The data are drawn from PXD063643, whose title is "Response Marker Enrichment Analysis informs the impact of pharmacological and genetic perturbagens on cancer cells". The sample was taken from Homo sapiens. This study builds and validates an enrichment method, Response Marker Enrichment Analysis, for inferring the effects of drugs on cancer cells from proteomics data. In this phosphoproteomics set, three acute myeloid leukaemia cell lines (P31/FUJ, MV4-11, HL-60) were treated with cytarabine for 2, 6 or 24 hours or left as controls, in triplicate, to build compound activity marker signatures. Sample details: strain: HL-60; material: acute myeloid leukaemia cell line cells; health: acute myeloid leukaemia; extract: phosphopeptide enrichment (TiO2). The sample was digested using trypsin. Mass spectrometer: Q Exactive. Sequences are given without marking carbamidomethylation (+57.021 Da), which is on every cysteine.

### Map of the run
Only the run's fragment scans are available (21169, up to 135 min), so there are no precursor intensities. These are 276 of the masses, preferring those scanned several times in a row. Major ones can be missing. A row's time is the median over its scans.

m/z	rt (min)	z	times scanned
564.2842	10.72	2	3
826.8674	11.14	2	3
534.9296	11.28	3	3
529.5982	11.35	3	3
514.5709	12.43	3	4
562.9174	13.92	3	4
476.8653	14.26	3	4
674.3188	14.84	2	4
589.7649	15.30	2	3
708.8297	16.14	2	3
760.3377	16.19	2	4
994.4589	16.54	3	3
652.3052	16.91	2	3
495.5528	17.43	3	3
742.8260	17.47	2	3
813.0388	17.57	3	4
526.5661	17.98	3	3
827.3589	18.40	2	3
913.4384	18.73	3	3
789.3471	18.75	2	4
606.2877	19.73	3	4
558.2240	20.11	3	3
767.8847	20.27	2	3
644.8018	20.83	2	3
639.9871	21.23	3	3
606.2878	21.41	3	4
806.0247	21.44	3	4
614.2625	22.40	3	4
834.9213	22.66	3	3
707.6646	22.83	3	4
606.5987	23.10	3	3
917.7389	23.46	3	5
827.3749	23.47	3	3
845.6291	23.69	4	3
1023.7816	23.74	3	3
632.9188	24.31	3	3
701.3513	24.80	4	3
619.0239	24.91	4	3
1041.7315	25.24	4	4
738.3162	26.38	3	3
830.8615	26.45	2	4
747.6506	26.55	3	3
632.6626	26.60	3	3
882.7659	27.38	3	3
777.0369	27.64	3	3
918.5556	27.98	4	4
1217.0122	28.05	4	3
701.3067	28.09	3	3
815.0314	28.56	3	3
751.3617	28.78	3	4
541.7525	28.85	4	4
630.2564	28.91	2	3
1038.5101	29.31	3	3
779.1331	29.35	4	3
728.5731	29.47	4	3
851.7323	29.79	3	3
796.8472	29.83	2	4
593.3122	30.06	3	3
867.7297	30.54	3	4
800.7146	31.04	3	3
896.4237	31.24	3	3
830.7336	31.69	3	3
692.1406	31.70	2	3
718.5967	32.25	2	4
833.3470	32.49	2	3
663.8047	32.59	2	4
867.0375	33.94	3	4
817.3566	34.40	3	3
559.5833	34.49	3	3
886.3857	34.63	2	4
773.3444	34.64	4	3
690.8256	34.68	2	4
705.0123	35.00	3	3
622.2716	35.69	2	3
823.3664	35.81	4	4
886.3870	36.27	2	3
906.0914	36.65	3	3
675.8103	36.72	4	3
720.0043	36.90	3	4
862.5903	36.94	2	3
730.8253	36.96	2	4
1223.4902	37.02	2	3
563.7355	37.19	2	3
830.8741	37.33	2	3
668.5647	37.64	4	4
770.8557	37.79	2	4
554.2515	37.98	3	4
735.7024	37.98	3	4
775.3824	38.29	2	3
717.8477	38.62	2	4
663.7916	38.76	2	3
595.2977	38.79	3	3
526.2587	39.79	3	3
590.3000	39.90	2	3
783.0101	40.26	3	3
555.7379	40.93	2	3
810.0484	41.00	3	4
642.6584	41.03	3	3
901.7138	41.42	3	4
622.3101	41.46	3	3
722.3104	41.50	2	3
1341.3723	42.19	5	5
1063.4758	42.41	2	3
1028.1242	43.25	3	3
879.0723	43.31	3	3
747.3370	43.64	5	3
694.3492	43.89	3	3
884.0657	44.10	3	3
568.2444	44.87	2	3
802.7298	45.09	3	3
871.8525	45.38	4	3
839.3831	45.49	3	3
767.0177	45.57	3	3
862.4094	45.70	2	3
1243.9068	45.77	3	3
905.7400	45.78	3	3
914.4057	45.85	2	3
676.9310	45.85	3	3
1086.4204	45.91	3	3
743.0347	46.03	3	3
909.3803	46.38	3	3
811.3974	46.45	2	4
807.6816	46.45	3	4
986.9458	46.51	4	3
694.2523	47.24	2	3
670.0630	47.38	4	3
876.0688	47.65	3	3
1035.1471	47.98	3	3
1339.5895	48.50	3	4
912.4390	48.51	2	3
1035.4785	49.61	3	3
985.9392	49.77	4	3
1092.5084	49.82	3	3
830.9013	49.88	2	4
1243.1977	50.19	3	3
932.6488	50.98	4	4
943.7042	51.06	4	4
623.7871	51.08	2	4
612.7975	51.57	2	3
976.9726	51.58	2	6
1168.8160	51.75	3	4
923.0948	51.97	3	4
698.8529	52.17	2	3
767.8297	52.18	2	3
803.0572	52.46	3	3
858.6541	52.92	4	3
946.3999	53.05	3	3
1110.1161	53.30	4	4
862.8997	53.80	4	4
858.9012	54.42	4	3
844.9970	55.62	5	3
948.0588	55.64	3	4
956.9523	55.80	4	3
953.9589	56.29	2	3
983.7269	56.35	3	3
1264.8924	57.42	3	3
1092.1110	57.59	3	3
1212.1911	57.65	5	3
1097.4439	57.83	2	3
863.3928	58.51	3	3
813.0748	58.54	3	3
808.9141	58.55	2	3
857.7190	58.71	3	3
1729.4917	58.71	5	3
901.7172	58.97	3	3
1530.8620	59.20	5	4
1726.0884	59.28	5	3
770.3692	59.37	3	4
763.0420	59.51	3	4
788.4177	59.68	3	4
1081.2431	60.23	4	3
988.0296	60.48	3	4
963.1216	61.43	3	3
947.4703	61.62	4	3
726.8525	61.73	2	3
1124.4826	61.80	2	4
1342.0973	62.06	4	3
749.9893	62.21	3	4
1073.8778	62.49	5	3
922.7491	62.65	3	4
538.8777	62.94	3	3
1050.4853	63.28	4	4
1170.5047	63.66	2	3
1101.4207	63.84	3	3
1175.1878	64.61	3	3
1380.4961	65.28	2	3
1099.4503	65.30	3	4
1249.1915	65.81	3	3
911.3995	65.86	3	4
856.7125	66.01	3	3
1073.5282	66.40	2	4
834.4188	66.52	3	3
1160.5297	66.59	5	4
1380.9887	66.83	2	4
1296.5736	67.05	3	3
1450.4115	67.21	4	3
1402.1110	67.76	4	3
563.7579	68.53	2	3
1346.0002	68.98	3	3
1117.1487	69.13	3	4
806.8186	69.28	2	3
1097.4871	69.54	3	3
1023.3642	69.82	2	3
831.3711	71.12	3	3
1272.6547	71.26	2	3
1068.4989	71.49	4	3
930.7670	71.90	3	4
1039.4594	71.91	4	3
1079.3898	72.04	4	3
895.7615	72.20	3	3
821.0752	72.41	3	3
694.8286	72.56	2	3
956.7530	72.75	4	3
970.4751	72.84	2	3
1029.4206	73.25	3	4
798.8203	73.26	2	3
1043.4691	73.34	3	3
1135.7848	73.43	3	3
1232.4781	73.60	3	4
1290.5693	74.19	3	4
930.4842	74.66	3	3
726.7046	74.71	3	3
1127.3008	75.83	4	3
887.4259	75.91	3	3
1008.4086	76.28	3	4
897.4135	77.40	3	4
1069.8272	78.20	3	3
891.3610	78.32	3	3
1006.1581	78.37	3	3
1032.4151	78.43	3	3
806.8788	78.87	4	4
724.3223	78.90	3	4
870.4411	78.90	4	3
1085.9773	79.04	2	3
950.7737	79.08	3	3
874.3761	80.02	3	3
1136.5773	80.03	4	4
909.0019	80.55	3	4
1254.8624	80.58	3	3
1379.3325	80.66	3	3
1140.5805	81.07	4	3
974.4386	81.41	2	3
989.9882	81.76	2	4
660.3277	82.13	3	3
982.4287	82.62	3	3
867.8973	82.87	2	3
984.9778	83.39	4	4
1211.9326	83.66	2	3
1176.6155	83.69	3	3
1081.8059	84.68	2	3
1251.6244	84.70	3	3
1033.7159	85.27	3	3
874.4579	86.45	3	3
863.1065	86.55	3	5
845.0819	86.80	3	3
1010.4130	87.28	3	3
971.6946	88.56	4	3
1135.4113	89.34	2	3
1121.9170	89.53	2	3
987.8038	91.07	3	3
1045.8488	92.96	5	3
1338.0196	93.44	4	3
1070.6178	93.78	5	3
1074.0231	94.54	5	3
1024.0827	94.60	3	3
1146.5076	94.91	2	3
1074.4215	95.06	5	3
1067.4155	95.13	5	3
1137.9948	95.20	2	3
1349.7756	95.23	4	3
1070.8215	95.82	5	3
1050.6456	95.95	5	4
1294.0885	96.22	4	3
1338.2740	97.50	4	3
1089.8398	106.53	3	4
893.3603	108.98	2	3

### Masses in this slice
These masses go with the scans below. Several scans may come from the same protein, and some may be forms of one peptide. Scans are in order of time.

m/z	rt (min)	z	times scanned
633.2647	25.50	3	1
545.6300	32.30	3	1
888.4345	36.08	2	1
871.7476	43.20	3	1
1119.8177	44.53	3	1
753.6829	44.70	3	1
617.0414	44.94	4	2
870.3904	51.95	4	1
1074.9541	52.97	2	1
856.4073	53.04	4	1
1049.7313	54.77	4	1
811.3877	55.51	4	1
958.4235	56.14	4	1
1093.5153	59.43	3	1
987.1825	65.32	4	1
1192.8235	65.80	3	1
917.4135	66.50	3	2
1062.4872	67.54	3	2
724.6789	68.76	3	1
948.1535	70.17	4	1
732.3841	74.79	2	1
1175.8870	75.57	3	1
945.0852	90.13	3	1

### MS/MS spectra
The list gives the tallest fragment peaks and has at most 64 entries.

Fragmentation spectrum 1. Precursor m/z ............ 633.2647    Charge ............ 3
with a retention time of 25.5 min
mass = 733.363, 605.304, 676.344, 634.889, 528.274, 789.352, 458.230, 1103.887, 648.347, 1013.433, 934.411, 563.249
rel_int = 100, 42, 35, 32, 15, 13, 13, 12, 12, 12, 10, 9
Ions assigned: 458.230 = b4; 605.304 = b5 +F; 676.344 = b6 +A; 733.363 = b7 +G; 528.274 = y5-H3PO4; 789.352 = y7-H3PO4; 648.347 = a6
Possible identities: {"RAETFAGYDCTNS[+79.9663]PTK": 0.75, "RAETFAGYDCTNSPT[+79.9663]K": 0.10}
Same sequence; the site is what is uncertain.
Protein: Rho guanine nucleotide exchange factor 18 (ARHGEF18, Q6ZSZ5)

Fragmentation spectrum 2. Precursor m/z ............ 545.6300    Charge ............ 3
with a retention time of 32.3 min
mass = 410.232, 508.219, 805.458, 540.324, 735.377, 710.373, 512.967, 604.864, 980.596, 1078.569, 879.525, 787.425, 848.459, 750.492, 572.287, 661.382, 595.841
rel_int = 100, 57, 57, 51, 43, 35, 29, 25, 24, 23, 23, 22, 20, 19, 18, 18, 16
Ions assigned: 508.219 = y4; 735.377 = y6 +VK; 848.459 = y7 +I; 1078.569 = y9 +TE; 710.373 = y12++ +LEV; 787.425 = b7; 750.492 = y7-H3PO4; 879.525 = y8-H3PO4; 980.596 = y9-H3PO4; 540.324 = y10-H3PO4++; 661.382 = y12-H3PO4++; 512.967 = p-H3PO4+++
Possible identities: {"SKLEVTEIVKPS[+79.9663]PK": 0.99}
Protein: E3 ubiquitin-protein ligase RBBP6 (RBBP6, Q7Z6E9)

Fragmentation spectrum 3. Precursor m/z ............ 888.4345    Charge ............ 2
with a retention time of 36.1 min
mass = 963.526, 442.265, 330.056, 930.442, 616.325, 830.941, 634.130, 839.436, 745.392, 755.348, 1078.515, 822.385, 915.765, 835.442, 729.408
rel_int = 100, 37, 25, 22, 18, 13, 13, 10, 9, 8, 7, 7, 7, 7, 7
Ions assigned: 442.265 = y4; 616.325 = y6 +SS; 729.408 = y7 +L; 963.526 = y9 +PH; 839.436 = p-H3PO4++
Possible identities: {"LGSSS[+79.9663]TSIPHLSSPPTK": 0.20, "LGS[+79.9663]SSTSIPHLSSPPTK": 0.20, "LGSS[+79.9663]STSIPHLSSPPTK": 0.20, "LGSSSTS[+79.9663]IPHLSSPPTK": 0.15}
Same sequence; the site is what is uncertain.
Protein: Transient receptor potential cation channel subfamily M member 7 (TRPM7, Q96QT4), if the peptide is right

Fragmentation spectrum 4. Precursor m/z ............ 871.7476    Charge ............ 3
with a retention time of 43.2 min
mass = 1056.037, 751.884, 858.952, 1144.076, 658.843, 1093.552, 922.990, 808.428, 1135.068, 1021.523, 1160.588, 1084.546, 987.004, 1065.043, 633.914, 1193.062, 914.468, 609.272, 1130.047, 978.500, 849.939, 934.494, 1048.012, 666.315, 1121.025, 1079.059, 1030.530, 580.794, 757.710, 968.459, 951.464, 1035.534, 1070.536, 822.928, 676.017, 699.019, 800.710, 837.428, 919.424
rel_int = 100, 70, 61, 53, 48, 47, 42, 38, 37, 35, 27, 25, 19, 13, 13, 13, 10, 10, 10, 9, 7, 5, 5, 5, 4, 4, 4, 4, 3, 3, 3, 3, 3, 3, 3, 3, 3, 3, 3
Ions assigned: 934.494 = y9; 1160.588 = y11 +PE; 580.794 = y11++; 658.843 = y12++ +R; 751.884 = y13++ +W; 808.428 = y14++ +L; 858.952 = y15++ +T; 922.990 = y16++ +Q; 987.004 = y17++ +Q; 1193.062 = y21++; 849.939 = y15-H2O++; 914.468 = y16-NH3++; 978.500 = y17-NH3++; 1021.523 = y18-H3PO4++; 1065.043 = y19-H3PO4++; 1093.552 = y20-H3PO4++; 1144.076 = y21-H3PO4++
Possible identities: {"EVTGSS[+79.9663]QQTLWRPEGTQSTATLR": 0.60, "EVTGS[+79.9663]SQQTLWRPEGTQSTATLR": 0.35}
Same sequence; the site is what is uncertain.
Protein: Transmembrane channel-like protein 6 (TMC6, Q7Z403)

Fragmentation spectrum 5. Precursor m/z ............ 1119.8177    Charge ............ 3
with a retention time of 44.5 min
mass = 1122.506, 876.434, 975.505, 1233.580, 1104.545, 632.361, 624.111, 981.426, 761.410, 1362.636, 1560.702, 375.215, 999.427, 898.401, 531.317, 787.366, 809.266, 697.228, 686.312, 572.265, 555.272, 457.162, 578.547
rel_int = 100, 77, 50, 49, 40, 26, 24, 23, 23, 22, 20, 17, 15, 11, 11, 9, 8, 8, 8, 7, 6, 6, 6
Ions assigned: 531.317 = y5; 632.361 = y6 +T; 761.410 = y7 +E; 876.434 = y8 +D; 975.505 = y9 +V; 1104.545 = y10 +E; 1233.580 = y11 +E; 1362.636 = y12 +E; 572.265 = b5; 686.312 = b6 +N; 787.366 = b7 +T; 1560.702 = y14-H3PO4; 1122.506 = y20-H3PO4++; 898.401 = b8-NH3; 999.427 = b9-NH3
Possible identities: {"SNIQENTQTPTVQEES[+79.9663]EEEEVDETGVEVK": 0.65, "SNIQENTQTPT[+79.9663]VQEESEEEEVDETGVEVK": 0.20, "SNIQENTQT[+79.9663]PTVQEESEEEEVDETGVEVK": 0.05}
Same sequence; the site is what is uncertain.
Protein: Nascent polypeptide-associated complex subunit alpha (NACA, Q13765)

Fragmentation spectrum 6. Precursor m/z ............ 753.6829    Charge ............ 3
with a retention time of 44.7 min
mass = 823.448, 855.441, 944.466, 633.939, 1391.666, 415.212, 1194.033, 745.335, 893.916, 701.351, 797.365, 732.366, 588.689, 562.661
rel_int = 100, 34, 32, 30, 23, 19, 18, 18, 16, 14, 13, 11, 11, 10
Ions assigned: 415.212 = y3 +HMK; 823.448 = y7; 745.335 = y13++; 893.916 = y16++ +PAE
Possible identities: {"NTSGLPAEPESVSS[+79.9663]PPTLHMK": 0.40, "NTSGLPAEPES[+79.9663]VSSPPTLHMK": 0.10, "NTSGLPAEPESVS[+79.9663]SPPTLHMK": 0.10}
Same sequence; the site is what is uncertain.
Protein: MAX gene-associated protein (MGA, Q8IWI9), if the peptide is right

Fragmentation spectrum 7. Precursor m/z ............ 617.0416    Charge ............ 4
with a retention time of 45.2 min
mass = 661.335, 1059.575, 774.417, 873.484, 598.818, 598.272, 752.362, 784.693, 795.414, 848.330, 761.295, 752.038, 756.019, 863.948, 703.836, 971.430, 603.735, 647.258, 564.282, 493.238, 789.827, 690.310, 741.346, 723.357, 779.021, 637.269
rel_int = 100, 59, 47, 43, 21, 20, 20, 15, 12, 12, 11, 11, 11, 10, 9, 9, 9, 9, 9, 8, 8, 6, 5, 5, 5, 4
Ions assigned: 493.238 = y5; 564.282 = y6 +A; 661.335 = y7 +P; 774.417 = y8 +L; 873.484 = y9 +V; 1059.575 = y10 +W; 598.818 = y11++ +H; 784.693 = y22+++; 795.414 = y16-H3PO4++; 863.948 = y17-H3PO4++
Possible identities: {"LSSESHHGGS[+79.9663]PIHWVLPAGMSAK": 0.80}
Protein: YTH domain-containing protein 1 (YTHDC1, Q96MU7), if the peptide is right

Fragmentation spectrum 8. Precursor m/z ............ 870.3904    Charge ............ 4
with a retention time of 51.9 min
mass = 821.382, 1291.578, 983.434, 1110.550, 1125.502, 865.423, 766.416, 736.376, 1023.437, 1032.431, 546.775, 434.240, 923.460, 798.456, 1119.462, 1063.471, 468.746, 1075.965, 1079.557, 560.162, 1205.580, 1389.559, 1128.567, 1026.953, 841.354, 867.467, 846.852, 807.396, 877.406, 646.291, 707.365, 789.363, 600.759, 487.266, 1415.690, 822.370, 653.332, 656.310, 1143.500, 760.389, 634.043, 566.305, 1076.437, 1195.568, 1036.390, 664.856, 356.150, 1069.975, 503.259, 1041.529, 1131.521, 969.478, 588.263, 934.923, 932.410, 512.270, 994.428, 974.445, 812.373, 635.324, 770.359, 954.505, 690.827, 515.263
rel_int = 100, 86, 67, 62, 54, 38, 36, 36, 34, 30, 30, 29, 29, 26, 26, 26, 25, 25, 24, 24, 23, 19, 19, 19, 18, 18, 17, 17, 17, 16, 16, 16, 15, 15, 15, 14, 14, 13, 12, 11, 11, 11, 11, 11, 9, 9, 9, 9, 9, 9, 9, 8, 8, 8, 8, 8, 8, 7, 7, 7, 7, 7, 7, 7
Ions assigned: 770.359 = y6; 1125.502 = y9 +PEE; 1389.559 = y11 +PS[+79.9663]; 1032.431 = y17++; 1075.965 = y18++ +S; 1119.462 = y19++ +S; 566.305 = b5; 653.332 = b6 +S; 766.416 = b7 +L; 867.467 = b8 +T; 434.240 = b8++; 954.505 = b9 +S; 1041.529 = b10 +S; 1128.567 = b11 +S; 664.856 = b13++ +LS; 1415.690 = b14 +S; 1291.578 = y11-H3PO4; 646.291 = y11-H3PO4++; 877.406 = y15-H3PO4++; 934.923 = y16-H3PO4++; 983.434 = y17-H3PO4++; 1023.437 = y17-H2O++; 1026.953 = y18-H3PO4++; 635.324 = b6-H2O; 468.746 = b9-H2O++; 512.270 = b10-H2O++; 1110.550 = b11-H2O; 588.263 = PDIFD internal
Possible identities: {"RPPSQSLTSSSLSSPDIFDSPS[+79.9663]PEEDKEEHI": 0.99}
Protein: SH3 domain-containing kinase-binding protein 1 (SH3KBP1, Q96B97)

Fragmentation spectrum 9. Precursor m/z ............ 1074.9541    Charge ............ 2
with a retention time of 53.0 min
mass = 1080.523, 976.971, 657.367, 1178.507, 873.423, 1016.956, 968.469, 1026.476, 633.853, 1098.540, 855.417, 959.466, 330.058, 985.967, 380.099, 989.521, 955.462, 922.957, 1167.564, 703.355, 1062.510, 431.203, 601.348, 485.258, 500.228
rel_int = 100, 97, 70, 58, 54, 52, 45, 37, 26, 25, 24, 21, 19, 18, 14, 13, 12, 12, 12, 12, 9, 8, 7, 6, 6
Ions assigned: 657.367 = y6; 1178.507 = y10; 431.203 = b3 +WPF; 703.355 = b6 +SGK; 1080.523 = y10-H3PO4; 500.228 = b4-H2O; 873.423 = b8-H3PO4
Possible identities: {"WPFSGKTS[+79.9663]PPCS[+79.9663]PANLSR": 0.45, "WPFSGKT[+79.9663]SPPCS[+79.9663]PANLSR": 0.10}
Same sequence; the site is what is uncertain.
Protein: Choline-phosphate cytidylyltransferase A (PCYT1A, P49585), if the peptide is right

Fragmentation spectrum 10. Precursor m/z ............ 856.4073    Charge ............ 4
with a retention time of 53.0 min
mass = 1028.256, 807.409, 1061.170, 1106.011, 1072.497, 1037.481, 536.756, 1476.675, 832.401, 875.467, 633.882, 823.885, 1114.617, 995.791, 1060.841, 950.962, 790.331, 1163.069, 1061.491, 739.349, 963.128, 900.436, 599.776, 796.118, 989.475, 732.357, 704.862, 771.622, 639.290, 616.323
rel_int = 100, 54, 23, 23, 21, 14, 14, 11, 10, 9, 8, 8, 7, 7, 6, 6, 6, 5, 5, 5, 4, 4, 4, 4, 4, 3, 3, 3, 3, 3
Ions assigned: 790.331 = y6; 1072.497 = y9 +PGK; 536.756 = y9++; 1060.841 = y29+++; 1114.617 = b11; 875.467 = b17++; 599.776 = y11-H3PO4++; 1476.675 = y13-H3PO4; 1037.481 = y19-H3PO4++; 1106.011 = y20-H3PO4++; 704.862 = b14-NH3++; 1061.170 = y29+++ M+1
Possible identities: {"KNPVTSSTSVLHSSPLNVFMGS[+79.9663]PGKEENENR": 0.90}
Protein: Protein NEDD1 (NEDD1, Q8NHV4)

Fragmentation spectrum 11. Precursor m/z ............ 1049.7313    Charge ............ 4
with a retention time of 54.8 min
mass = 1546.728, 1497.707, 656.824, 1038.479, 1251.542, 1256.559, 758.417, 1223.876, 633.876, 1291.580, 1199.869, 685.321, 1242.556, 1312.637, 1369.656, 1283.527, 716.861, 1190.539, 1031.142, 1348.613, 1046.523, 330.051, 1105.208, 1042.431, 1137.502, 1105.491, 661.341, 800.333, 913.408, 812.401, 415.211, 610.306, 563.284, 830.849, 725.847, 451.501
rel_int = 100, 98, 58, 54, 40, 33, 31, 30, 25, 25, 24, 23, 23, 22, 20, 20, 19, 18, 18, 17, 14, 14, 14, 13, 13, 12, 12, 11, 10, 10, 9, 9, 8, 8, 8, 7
Ions assigned: nothing assigned
Possible identities: unknown

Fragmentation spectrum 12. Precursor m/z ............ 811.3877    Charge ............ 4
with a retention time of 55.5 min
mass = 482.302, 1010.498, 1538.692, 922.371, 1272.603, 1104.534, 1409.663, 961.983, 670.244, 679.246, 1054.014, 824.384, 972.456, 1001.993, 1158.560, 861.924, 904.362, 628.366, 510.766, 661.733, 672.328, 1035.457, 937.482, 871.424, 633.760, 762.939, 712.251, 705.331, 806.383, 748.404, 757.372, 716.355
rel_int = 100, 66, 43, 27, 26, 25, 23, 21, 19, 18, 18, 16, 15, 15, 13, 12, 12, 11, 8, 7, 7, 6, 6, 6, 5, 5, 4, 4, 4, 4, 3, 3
Ions assigned: 482.302 = y4; 757.372 = y6 +CD; 871.424 = y7 +N; 972.456 = y8 +T; 1158.560 = y10 +SV; 1272.603 = y11 +N; 1409.663 = y12 +H; 705.331 = y12++; 861.924 = y15++ +AEL; 961.983 = y17++ +SI; 1010.498 = y18++ +P; 1054.014 = y19++ +S; 1104.534 = y20++ +T; 922.371 = b8; 1035.457 = b9 +I; 1001.993 = y18-NH3++; 824.384 = b8-H3PO4; 904.362 = b8-H2O; 937.482 = b9-H3PO4
Possible identities: {"S[+79.9663]PVKPMDSITSPSIAELHNSVTNCDPPLR": 0.85}
Protein: Zinc finger E-box-binding homeobox 2 (ZEB2, O60315)

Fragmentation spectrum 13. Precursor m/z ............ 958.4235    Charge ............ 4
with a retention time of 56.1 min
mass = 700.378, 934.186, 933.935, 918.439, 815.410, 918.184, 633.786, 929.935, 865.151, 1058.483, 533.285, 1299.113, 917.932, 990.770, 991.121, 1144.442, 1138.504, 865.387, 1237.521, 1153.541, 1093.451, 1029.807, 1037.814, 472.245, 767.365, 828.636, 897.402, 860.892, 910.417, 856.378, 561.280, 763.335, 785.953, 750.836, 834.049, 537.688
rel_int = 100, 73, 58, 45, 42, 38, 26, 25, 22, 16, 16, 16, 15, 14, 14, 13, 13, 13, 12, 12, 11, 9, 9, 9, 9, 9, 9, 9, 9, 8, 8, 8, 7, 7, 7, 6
Ions assigned: 700.378 = y5; 815.410 = y6 +D; 472.245 = y7++ +K; 561.280 = b4; 763.335 = b6 +SD; 750.836 = y12-H2O++; 865.387 = y14-NH3++; 1299.113 = y21-NH3++; 1058.483 = b17-H3PO4++; 533.285 = a4; 933.935 = p-H3PO4++++; 934.186 = p-H3PO4++++ M+1
Possible identities: {"LYFHSDT[+79.9663]CLPLRPQEM[+15.9949]EVDSEDEKDPEWLR": 0.35, "LYFHSDTCLPLRPQEM[+15.9949]EVDS[+79.9663]EDEKDPEWLR": 0.10, "LYFHS[+79.9663]DTCLPLRPQEM[+15.9949]EVDSEDEKDPEWLR": 0.10}
Same sequence; the site is what is uncertain.
Protein: Polycomb protein SUZ12 (SUZ12, Q15022), if the peptide is right

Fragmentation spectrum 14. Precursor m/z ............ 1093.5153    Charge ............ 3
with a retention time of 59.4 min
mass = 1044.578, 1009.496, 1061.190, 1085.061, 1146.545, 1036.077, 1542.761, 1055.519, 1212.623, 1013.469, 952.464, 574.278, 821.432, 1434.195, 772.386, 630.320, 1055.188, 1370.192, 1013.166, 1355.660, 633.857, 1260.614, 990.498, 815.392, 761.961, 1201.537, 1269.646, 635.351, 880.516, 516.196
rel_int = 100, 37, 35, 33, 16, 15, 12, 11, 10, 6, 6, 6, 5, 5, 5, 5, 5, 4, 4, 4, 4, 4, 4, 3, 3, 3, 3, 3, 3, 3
Ions assigned: 635.351 = y5; 821.432 = y6 +W; 952.464 = y7 +M; 1009.496 = y8 +G; 1146.545 = y9 +H; 630.320 = y10++ +L; 1542.761 = y13 +PAD; 1355.660 = b13
Possible identities: {"SGSTESLNPRPQTTIS[+79.9663]PADLHGMWYPTVR": 0.25, "SGSTESLNPRPQTT[+79.9663]ISPADLHGMWYPTVR": 0.15, "S[+79.9663]GSTESLNPRPQTTISPADLHGMWYPTVR": 0.15, "SGSTES[+79.9663]LNPRPQTTISPADLHGMWYPTVR": 0.10}
Same sequence; the site is what is uncertain.
Protein: Conserved oligomeric Golgi complex subunit 3 (COG3, Q96JB2), if the peptide is right

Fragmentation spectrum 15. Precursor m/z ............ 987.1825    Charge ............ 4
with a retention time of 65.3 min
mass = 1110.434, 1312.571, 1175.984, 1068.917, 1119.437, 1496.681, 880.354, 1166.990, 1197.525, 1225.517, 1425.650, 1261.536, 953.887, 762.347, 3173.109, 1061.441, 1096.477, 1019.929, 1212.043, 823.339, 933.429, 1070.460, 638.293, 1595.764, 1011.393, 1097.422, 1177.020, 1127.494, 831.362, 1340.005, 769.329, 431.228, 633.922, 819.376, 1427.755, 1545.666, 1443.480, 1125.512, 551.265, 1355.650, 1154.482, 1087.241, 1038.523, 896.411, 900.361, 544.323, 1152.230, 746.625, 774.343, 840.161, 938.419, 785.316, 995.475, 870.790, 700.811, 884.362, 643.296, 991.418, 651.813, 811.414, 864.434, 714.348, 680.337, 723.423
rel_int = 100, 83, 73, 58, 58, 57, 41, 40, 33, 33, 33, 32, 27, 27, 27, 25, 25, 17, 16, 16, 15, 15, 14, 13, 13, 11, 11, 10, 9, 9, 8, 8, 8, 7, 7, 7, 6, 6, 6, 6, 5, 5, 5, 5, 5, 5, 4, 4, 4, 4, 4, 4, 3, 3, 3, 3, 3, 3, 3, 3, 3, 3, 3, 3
Ions assigned: 544.323 = y4; 819.376 = y6 +CD; 933.429 = y7 +N; 1096.477 = y8 +Y; 1197.525 = y9 +T; 1312.571 = y10 +D; 1425.650 = y11 +I; 1496.681 = y12 +A; 1595.764 = y13 +V; 762.347 = b6; 643.296 = b11++; 700.811 = b12++ +D; 880.354 = b15++ +EDD; 953.887 = b16++ +F; 1011.393 = b17++ +D; 1068.917 = b18++ +D; 1119.437 = b19++ +T; 746.625 = b19+++; 1175.984 = b20++ +L; 1225.517 = b21++ +V; 938.419 = b8-H2O; 651.813 = b12-H3PO4++; 831.362 = b15-H3PO4++; 1019.929 = b18-H3PO4++; 1070.460 = b19-H3PO4++; 1110.434 = b19-H2O++; 1166.990 = b20-H2O++; 1212.043 = b22-H3PO4++
Possible identities: {"RGRS[+79.9663]PQPPAEEDEDDFDDTLVAIDTYNCDLHFK": 0.99}
Protein: Heterogeneous nuclear ribonucleoprotein U-like protein 1 (HNRNPUL1, Q9BUJ2)

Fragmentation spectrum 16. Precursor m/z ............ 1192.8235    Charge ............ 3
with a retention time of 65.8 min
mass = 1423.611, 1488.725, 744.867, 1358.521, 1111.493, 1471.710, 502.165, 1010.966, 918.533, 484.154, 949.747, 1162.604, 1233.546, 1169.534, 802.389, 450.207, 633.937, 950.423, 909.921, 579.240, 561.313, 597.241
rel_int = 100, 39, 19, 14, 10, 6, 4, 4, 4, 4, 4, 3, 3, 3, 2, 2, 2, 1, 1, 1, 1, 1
Ions assigned: 918.533 = y7; 1162.604 = y9 +ED; 1488.725 = y12 +PND; 744.867 = y12++; 802.389 = y13++ +D; 1111.493 = y19++; 1233.546 = y21++ +ED; 1471.710 = y12-NH3; 1423.611 = y25-H3PO4++
Possible identities: {"DSTESIPVS[+79.9663]DEDSDAMVDDPNDEDFVPFRPR": 0.50, "DSTES[+79.9663]IPVSDEDSDAMVDDPNDEDFVPFRPR": 0.05}
Same sequence; the site is what is uncertain.
Protein: Zinc finger MYM-type protein 3 (ZMYM3, Q14202), if the peptide is right

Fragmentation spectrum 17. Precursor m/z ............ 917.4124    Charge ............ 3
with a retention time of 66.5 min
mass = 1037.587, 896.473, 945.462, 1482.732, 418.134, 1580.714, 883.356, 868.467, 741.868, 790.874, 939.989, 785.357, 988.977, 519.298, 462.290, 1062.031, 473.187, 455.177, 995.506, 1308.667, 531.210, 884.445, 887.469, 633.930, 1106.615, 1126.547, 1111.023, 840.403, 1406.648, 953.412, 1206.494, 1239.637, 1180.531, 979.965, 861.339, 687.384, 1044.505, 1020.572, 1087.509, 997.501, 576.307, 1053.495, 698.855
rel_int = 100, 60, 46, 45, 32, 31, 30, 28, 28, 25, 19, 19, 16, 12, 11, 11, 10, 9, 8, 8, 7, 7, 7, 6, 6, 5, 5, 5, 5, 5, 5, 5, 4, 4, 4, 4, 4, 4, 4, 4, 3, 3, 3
Ions assigned: 687.384 = y6; 1037.587 = y9 +PPR; 519.298 = y9++; 1406.648 = y12 +SDS[+79.9663]; 1580.714 = y14 +SS; 790.874 = y14++; 840.403 = y15++ +V; 945.462 = y17++ +PL; 988.977 = y18++ +S; 418.134 = b3 +[+42.0106]-MED; 531.210 = b4 +L; 861.339 = b7 +DQS; 1020.572 = y9-NH3; 1106.615 = y10-H3PO4; 1308.667 = y12-H3PO4; 1482.732 = y14-H3PO4; 741.868 = y14-H3PO4++; 896.473 = y17-H3PO4++; 939.989 = y18-H3PO4++; 979.965 = y18-H2O++; 1044.505 = y19-NH3++; 473.187 = EDLD internal
Possible identities: {"[+42.0106]-MEDLDQSPLVSSSDS[+79.9663]PPRPQPAFK": 0.70, "[+42.0106]-MEDLDQSPLVSSS[+79.9663]DSPPRPQPAFK": 0.20}
Same sequence; the site is what is uncertain.
Protein: Reticulon-4 (RTN4, Q9NQC3)

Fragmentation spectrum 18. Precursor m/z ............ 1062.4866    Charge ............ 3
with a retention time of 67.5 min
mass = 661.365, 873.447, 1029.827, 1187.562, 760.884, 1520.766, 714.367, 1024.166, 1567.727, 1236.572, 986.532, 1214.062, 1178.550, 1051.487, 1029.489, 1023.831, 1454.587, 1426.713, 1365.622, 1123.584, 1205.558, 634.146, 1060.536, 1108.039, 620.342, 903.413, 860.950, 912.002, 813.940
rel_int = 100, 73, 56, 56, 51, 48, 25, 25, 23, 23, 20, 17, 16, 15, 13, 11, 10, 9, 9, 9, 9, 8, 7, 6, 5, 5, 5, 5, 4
Ions assigned: 661.365 = y5; 873.447 = y7 +PD; 986.532 = y8 +L; 1123.584 = y9 +H; 1520.766 = y12 +PWN; 760.884 = y12++; 860.950 = y14++ +SI; 714.367 = b6; 1187.562 = y21-H3PO4++; 1567.727 = b15-H3PO4; 1051.487 = b19-H3PO4++; 1214.062 = b22-H3PO4++; 1029.827 = p-H3PO4+++
Possible identities: {"VKLEEDPDGEEGS[+79.9663]SIPWNHLPDPEIFR": 0.60, "VKLEEDPDGEEGSS[+79.9663]IPWNHLPDPEIFR": 0.25}
Same sequence; the site is what is uncertain.
Protein: Zinc finger protein 24 (ZNF24, P17028)

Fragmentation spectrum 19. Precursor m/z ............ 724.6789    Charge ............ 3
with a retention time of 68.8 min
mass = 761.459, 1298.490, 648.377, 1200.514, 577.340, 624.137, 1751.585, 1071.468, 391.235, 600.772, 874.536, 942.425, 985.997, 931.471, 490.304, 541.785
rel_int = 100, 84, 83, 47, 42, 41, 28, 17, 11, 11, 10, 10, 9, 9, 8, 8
Ions assigned: 391.235 = y3 +MIK; 490.304 = y4 +V; 577.340 = y5 +S; 648.377 = y6 +A; 761.459 = y7 +L; 874.536 = y8 +I; 1298.490 = b11; 942.425 = b9-H3PO4; 1071.468 = b10-H3PO4; 1200.514 = b11-H3PO4
Possible identities: {"S[+79.9663]NSGRELTDEEILASVMIK": 0.50, "SNS[+79.9663]GRELTDEEILASVMIK": 0.25, "SNSGRELT[+79.9663]DEEILASVMIK": 0.15}
Same sequence; the site is what is uncertain.
Protein: WD repeat-containing protein 44 (WDR44, Q5JSH3)

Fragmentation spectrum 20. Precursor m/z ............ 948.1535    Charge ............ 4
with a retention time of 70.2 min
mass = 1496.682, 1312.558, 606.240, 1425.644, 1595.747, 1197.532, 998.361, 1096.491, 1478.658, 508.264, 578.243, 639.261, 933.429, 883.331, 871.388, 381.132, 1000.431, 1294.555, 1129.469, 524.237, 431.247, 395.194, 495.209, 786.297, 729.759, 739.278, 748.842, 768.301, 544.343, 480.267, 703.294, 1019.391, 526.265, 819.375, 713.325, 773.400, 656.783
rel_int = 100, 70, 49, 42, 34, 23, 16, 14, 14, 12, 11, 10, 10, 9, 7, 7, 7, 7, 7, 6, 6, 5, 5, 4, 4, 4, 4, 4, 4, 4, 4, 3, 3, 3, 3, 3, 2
Compared with scan 15, this peptide measures about 156.12 Da lighter. Recurring here: scan 15's y6, y7, y8, y9, y10, y11, y12 and y13. Shifted by that mass: that scan's b6 to 606.240 (b5 here).
Ions assigned: 431.247 = y3 +HFK; 819.375 = y6 +CDL; 933.429 = y7 +N; 1096.491 = y8 +Y; 1197.532 = y9 +T; 1312.558 = y10 +D; 656.783 = y10++; 1425.644 = y11 +I; 713.325 = y11++; 1496.682 = y12 +A; 748.842 = y12++; 1595.747 = y13 +V; 381.132 = b3 +GRS[+79.9663]; 606.240 = b5 +PQ; 703.294 = b6 +P; 871.388 = b8 +PA; 1000.431 = b9 +E; 1129.469 = b10 +E; 1294.555 = y10-H2O; 1478.658 = y12-H2O; 508.264 = b5-H3PO4; 773.400 = b8-H3PO4; 578.243 = a5; 395.194 = PPAE internal; 524.237 = PPAEE internal; 639.261 = PPAEED internal
Possible identities: {"GRS[+79.9663]PQPPAEEDEDDFDDTLVAIDTYNCDLHFK": 0.90}
Protein: Heterogeneous nuclear ribonucleoprotein U-like protein 1 (HNRNPUL1, Q9BUJ2)

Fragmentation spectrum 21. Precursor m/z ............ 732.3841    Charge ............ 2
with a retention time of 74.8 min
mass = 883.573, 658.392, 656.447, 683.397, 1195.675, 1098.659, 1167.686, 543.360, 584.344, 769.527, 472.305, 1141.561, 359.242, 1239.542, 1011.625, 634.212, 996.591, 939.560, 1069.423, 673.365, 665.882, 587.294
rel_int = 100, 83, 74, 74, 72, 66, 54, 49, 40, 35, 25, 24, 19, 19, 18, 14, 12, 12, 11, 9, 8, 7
Ions assigned: 359.242 = y3 +LAR; 543.360 = y5 +AL; 656.447 = y6 +L; 769.527 = y7 +L; 883.573 = y8 +N; 1011.625 = y9 +Q; 1098.659 = y10 +S; 1167.686 = y11-H3PO4; 584.344 = y11-H3PO4++; 683.397 = p-H3PO4++
Possible identities: {"TPS[+79.9663]SQNLLALLAR": 0.90, "TPSS[+79.9663]QNLLALLAR": 0.10}
Same sequence; the site is what is uncertain.
Protein: Serine/threonine-protein kinase ULK1 (ULK1, O75385)

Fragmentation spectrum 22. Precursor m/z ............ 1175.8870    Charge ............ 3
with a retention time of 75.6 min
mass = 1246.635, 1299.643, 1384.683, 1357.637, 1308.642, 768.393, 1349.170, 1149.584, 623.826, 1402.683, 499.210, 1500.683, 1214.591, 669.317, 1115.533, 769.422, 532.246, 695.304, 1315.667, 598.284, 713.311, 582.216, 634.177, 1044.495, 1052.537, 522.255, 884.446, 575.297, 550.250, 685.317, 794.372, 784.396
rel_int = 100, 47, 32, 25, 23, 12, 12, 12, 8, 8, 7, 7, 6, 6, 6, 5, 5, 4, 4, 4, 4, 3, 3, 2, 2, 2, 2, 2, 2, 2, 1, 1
Ions assigned: 769.422 = y6; 884.446 = y7 +D; 1052.537 = y9 +PA; 1149.584 = y10 +P; 575.297 = y10++; 1246.635 = y11 +P; 623.826 = y11++; 1500.683 = y13 +SS[+79.9663]; 1357.637 = y25++; 550.250 = b5; 713.311 = b6 +Y; 1315.667 = y12-H3PO4; 1402.683 = y13-H3PO4; 1308.642 = y25-H3PO4++; 532.246 = b5-H2O; 695.304 = b6-H2O; 794.372 = b7-H2O; 522.255 = a5; 685.317 = a6; 598.284 = PSQADV internal
Possible identities: {"SYIEGYVPSQADVAVFEAVSS[+79.9663]PPPADLCHALR": 0.85}
Protein: Elongation factor 1-beta (EEF1B2, P24534)

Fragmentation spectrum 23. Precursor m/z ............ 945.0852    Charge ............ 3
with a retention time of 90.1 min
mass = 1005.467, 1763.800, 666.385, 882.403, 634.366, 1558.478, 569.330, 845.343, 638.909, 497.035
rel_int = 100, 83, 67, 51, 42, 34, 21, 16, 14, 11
Ions assigned: 1763.800 = y16; 882.403 = y16++; 1005.467 = y18++ +FV
Possible identities: {"NLNDS[+79.9663]SLFVSAEEFGHLLDENMGSK": 0.40, "NLNDSS[+79.9663]LFVSAEEFGHLLDENMGSK": 0.20}
Same sequence; the site is what is uncertain.
Protein: CCAAT/enhancer-binding protein zeta (CEBPZ, Q03701), if the peptide is right

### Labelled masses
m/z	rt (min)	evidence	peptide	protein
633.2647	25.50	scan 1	RAETFAGYDCTNS[+79.9663]PTK (site uncertain)	ARHGEF18
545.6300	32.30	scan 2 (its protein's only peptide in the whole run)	SKLEVTEIVKPS[+79.9663]PK	RBBP6 (rests on one peptide)
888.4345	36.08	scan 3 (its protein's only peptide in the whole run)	LGSSS[+79.9663]TSIPHLSSPPTK (only a guess)	TRPM7, if the peptide is right (rests on one peptide)
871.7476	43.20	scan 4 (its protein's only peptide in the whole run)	EVTGSS[+79.9663]QQTLWRPEGTQSTATLR (site uncertain)	TMC6 (rests on one peptide)
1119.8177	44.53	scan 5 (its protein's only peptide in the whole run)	SNIQENTQTPTVQEES[+79.9663]EEEEVDETGVEVK (site uncertain)	NACA (rests on one peptide)
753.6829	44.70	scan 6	NTSGLPAEPESVSS[+79.9663]PPTLHMK (only a guess)	MGA, if the peptide is right
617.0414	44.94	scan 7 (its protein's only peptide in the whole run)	LSSESHHGGS[+79.9663]PIHWVLPAGMSAK (uncertain)	YTHDC1, if the peptide is right (rests on one peptide)
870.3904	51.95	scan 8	RPPSQSLTSSSLSSPDIFDSPS[+79.9663]PEEDKEEHI	SH3KBP1
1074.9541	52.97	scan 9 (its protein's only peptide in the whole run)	WPFSGKTS[+79.9663]PPCS[+79.9663]PANLSR (only a guess)	PCYT1A, if the peptide is right (rests on one peptide)
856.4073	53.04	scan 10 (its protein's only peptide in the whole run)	KNPVTSSTSVLHSSPLNVFMGS[+79.9663]PGKEENENR	NEDD1 (rests on one peptide)
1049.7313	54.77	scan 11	no label	-
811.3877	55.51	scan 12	S[+79.9663]PVKPMDSITSPSIAELHNSVTNCDPPLR	ZEB2
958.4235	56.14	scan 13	LYFHSDT[+79.9663]CLPLRPQEM[+15.9949]EVDSEDEKDPEWLR (only a guess)	SUZ12, if the peptide is right
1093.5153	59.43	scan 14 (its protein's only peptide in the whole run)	SGSTESLNPRPQTTIS[+79.9663]PADLHGMWYPTVR (only a guess)	COG3, if the peptide is right (rests on one peptide)
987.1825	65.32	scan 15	RGRS[+79.9663]PQPPAEEDEDDFDDTLVAIDTYNCDLHFK	HNRNPUL1
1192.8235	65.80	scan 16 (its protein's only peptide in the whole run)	DSTESIPVS[+79.9663]DEDSDAMVDDPNDEDFVPFRPR (only a guess)	ZMYM3, if the peptide is right (rests on one peptide)
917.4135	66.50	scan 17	[+42.0106]-MEDLDQSPLVSSSDS[+79.9663]PPRPQPAFK (site uncertain)	RTN4
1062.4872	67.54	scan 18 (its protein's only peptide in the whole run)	VKLEEDPDGEEGS[+79.9663]SIPWNHLPDPEIFR (site uncertain)	ZNF24 (rests on one peptide)
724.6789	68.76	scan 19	S[+79.9663]NSGRELTDEEILASVMIK (site uncertain)	WDR44
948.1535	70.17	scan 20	GRS[+79.9663]PQPPAEEDEDDFDDTLVAIDTYNCDLHFK	HNRNPUL1
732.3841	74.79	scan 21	TPS[+79.9663]SQNLLALLAR (site uncertain)	ULK1
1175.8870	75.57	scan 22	SYIEGYVPSQADVAVFEAVSS[+79.9663]PPPADLCHALR	EEF1B2
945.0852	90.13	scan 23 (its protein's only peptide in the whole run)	NLNDS[+79.9663]SLFVSAEEFGHLLDENMGSK (only a guess)	CEBPZ, if the peptide is right (rests on one peptide)

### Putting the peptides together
- Scans 15 and 20: 2 peptides of Heterogeneous nuclear ribonucleoprotein U-like protein 1 (HNRNPUL1, Q9BUJ2). These scans cover residues 191-223 of its 856 residues.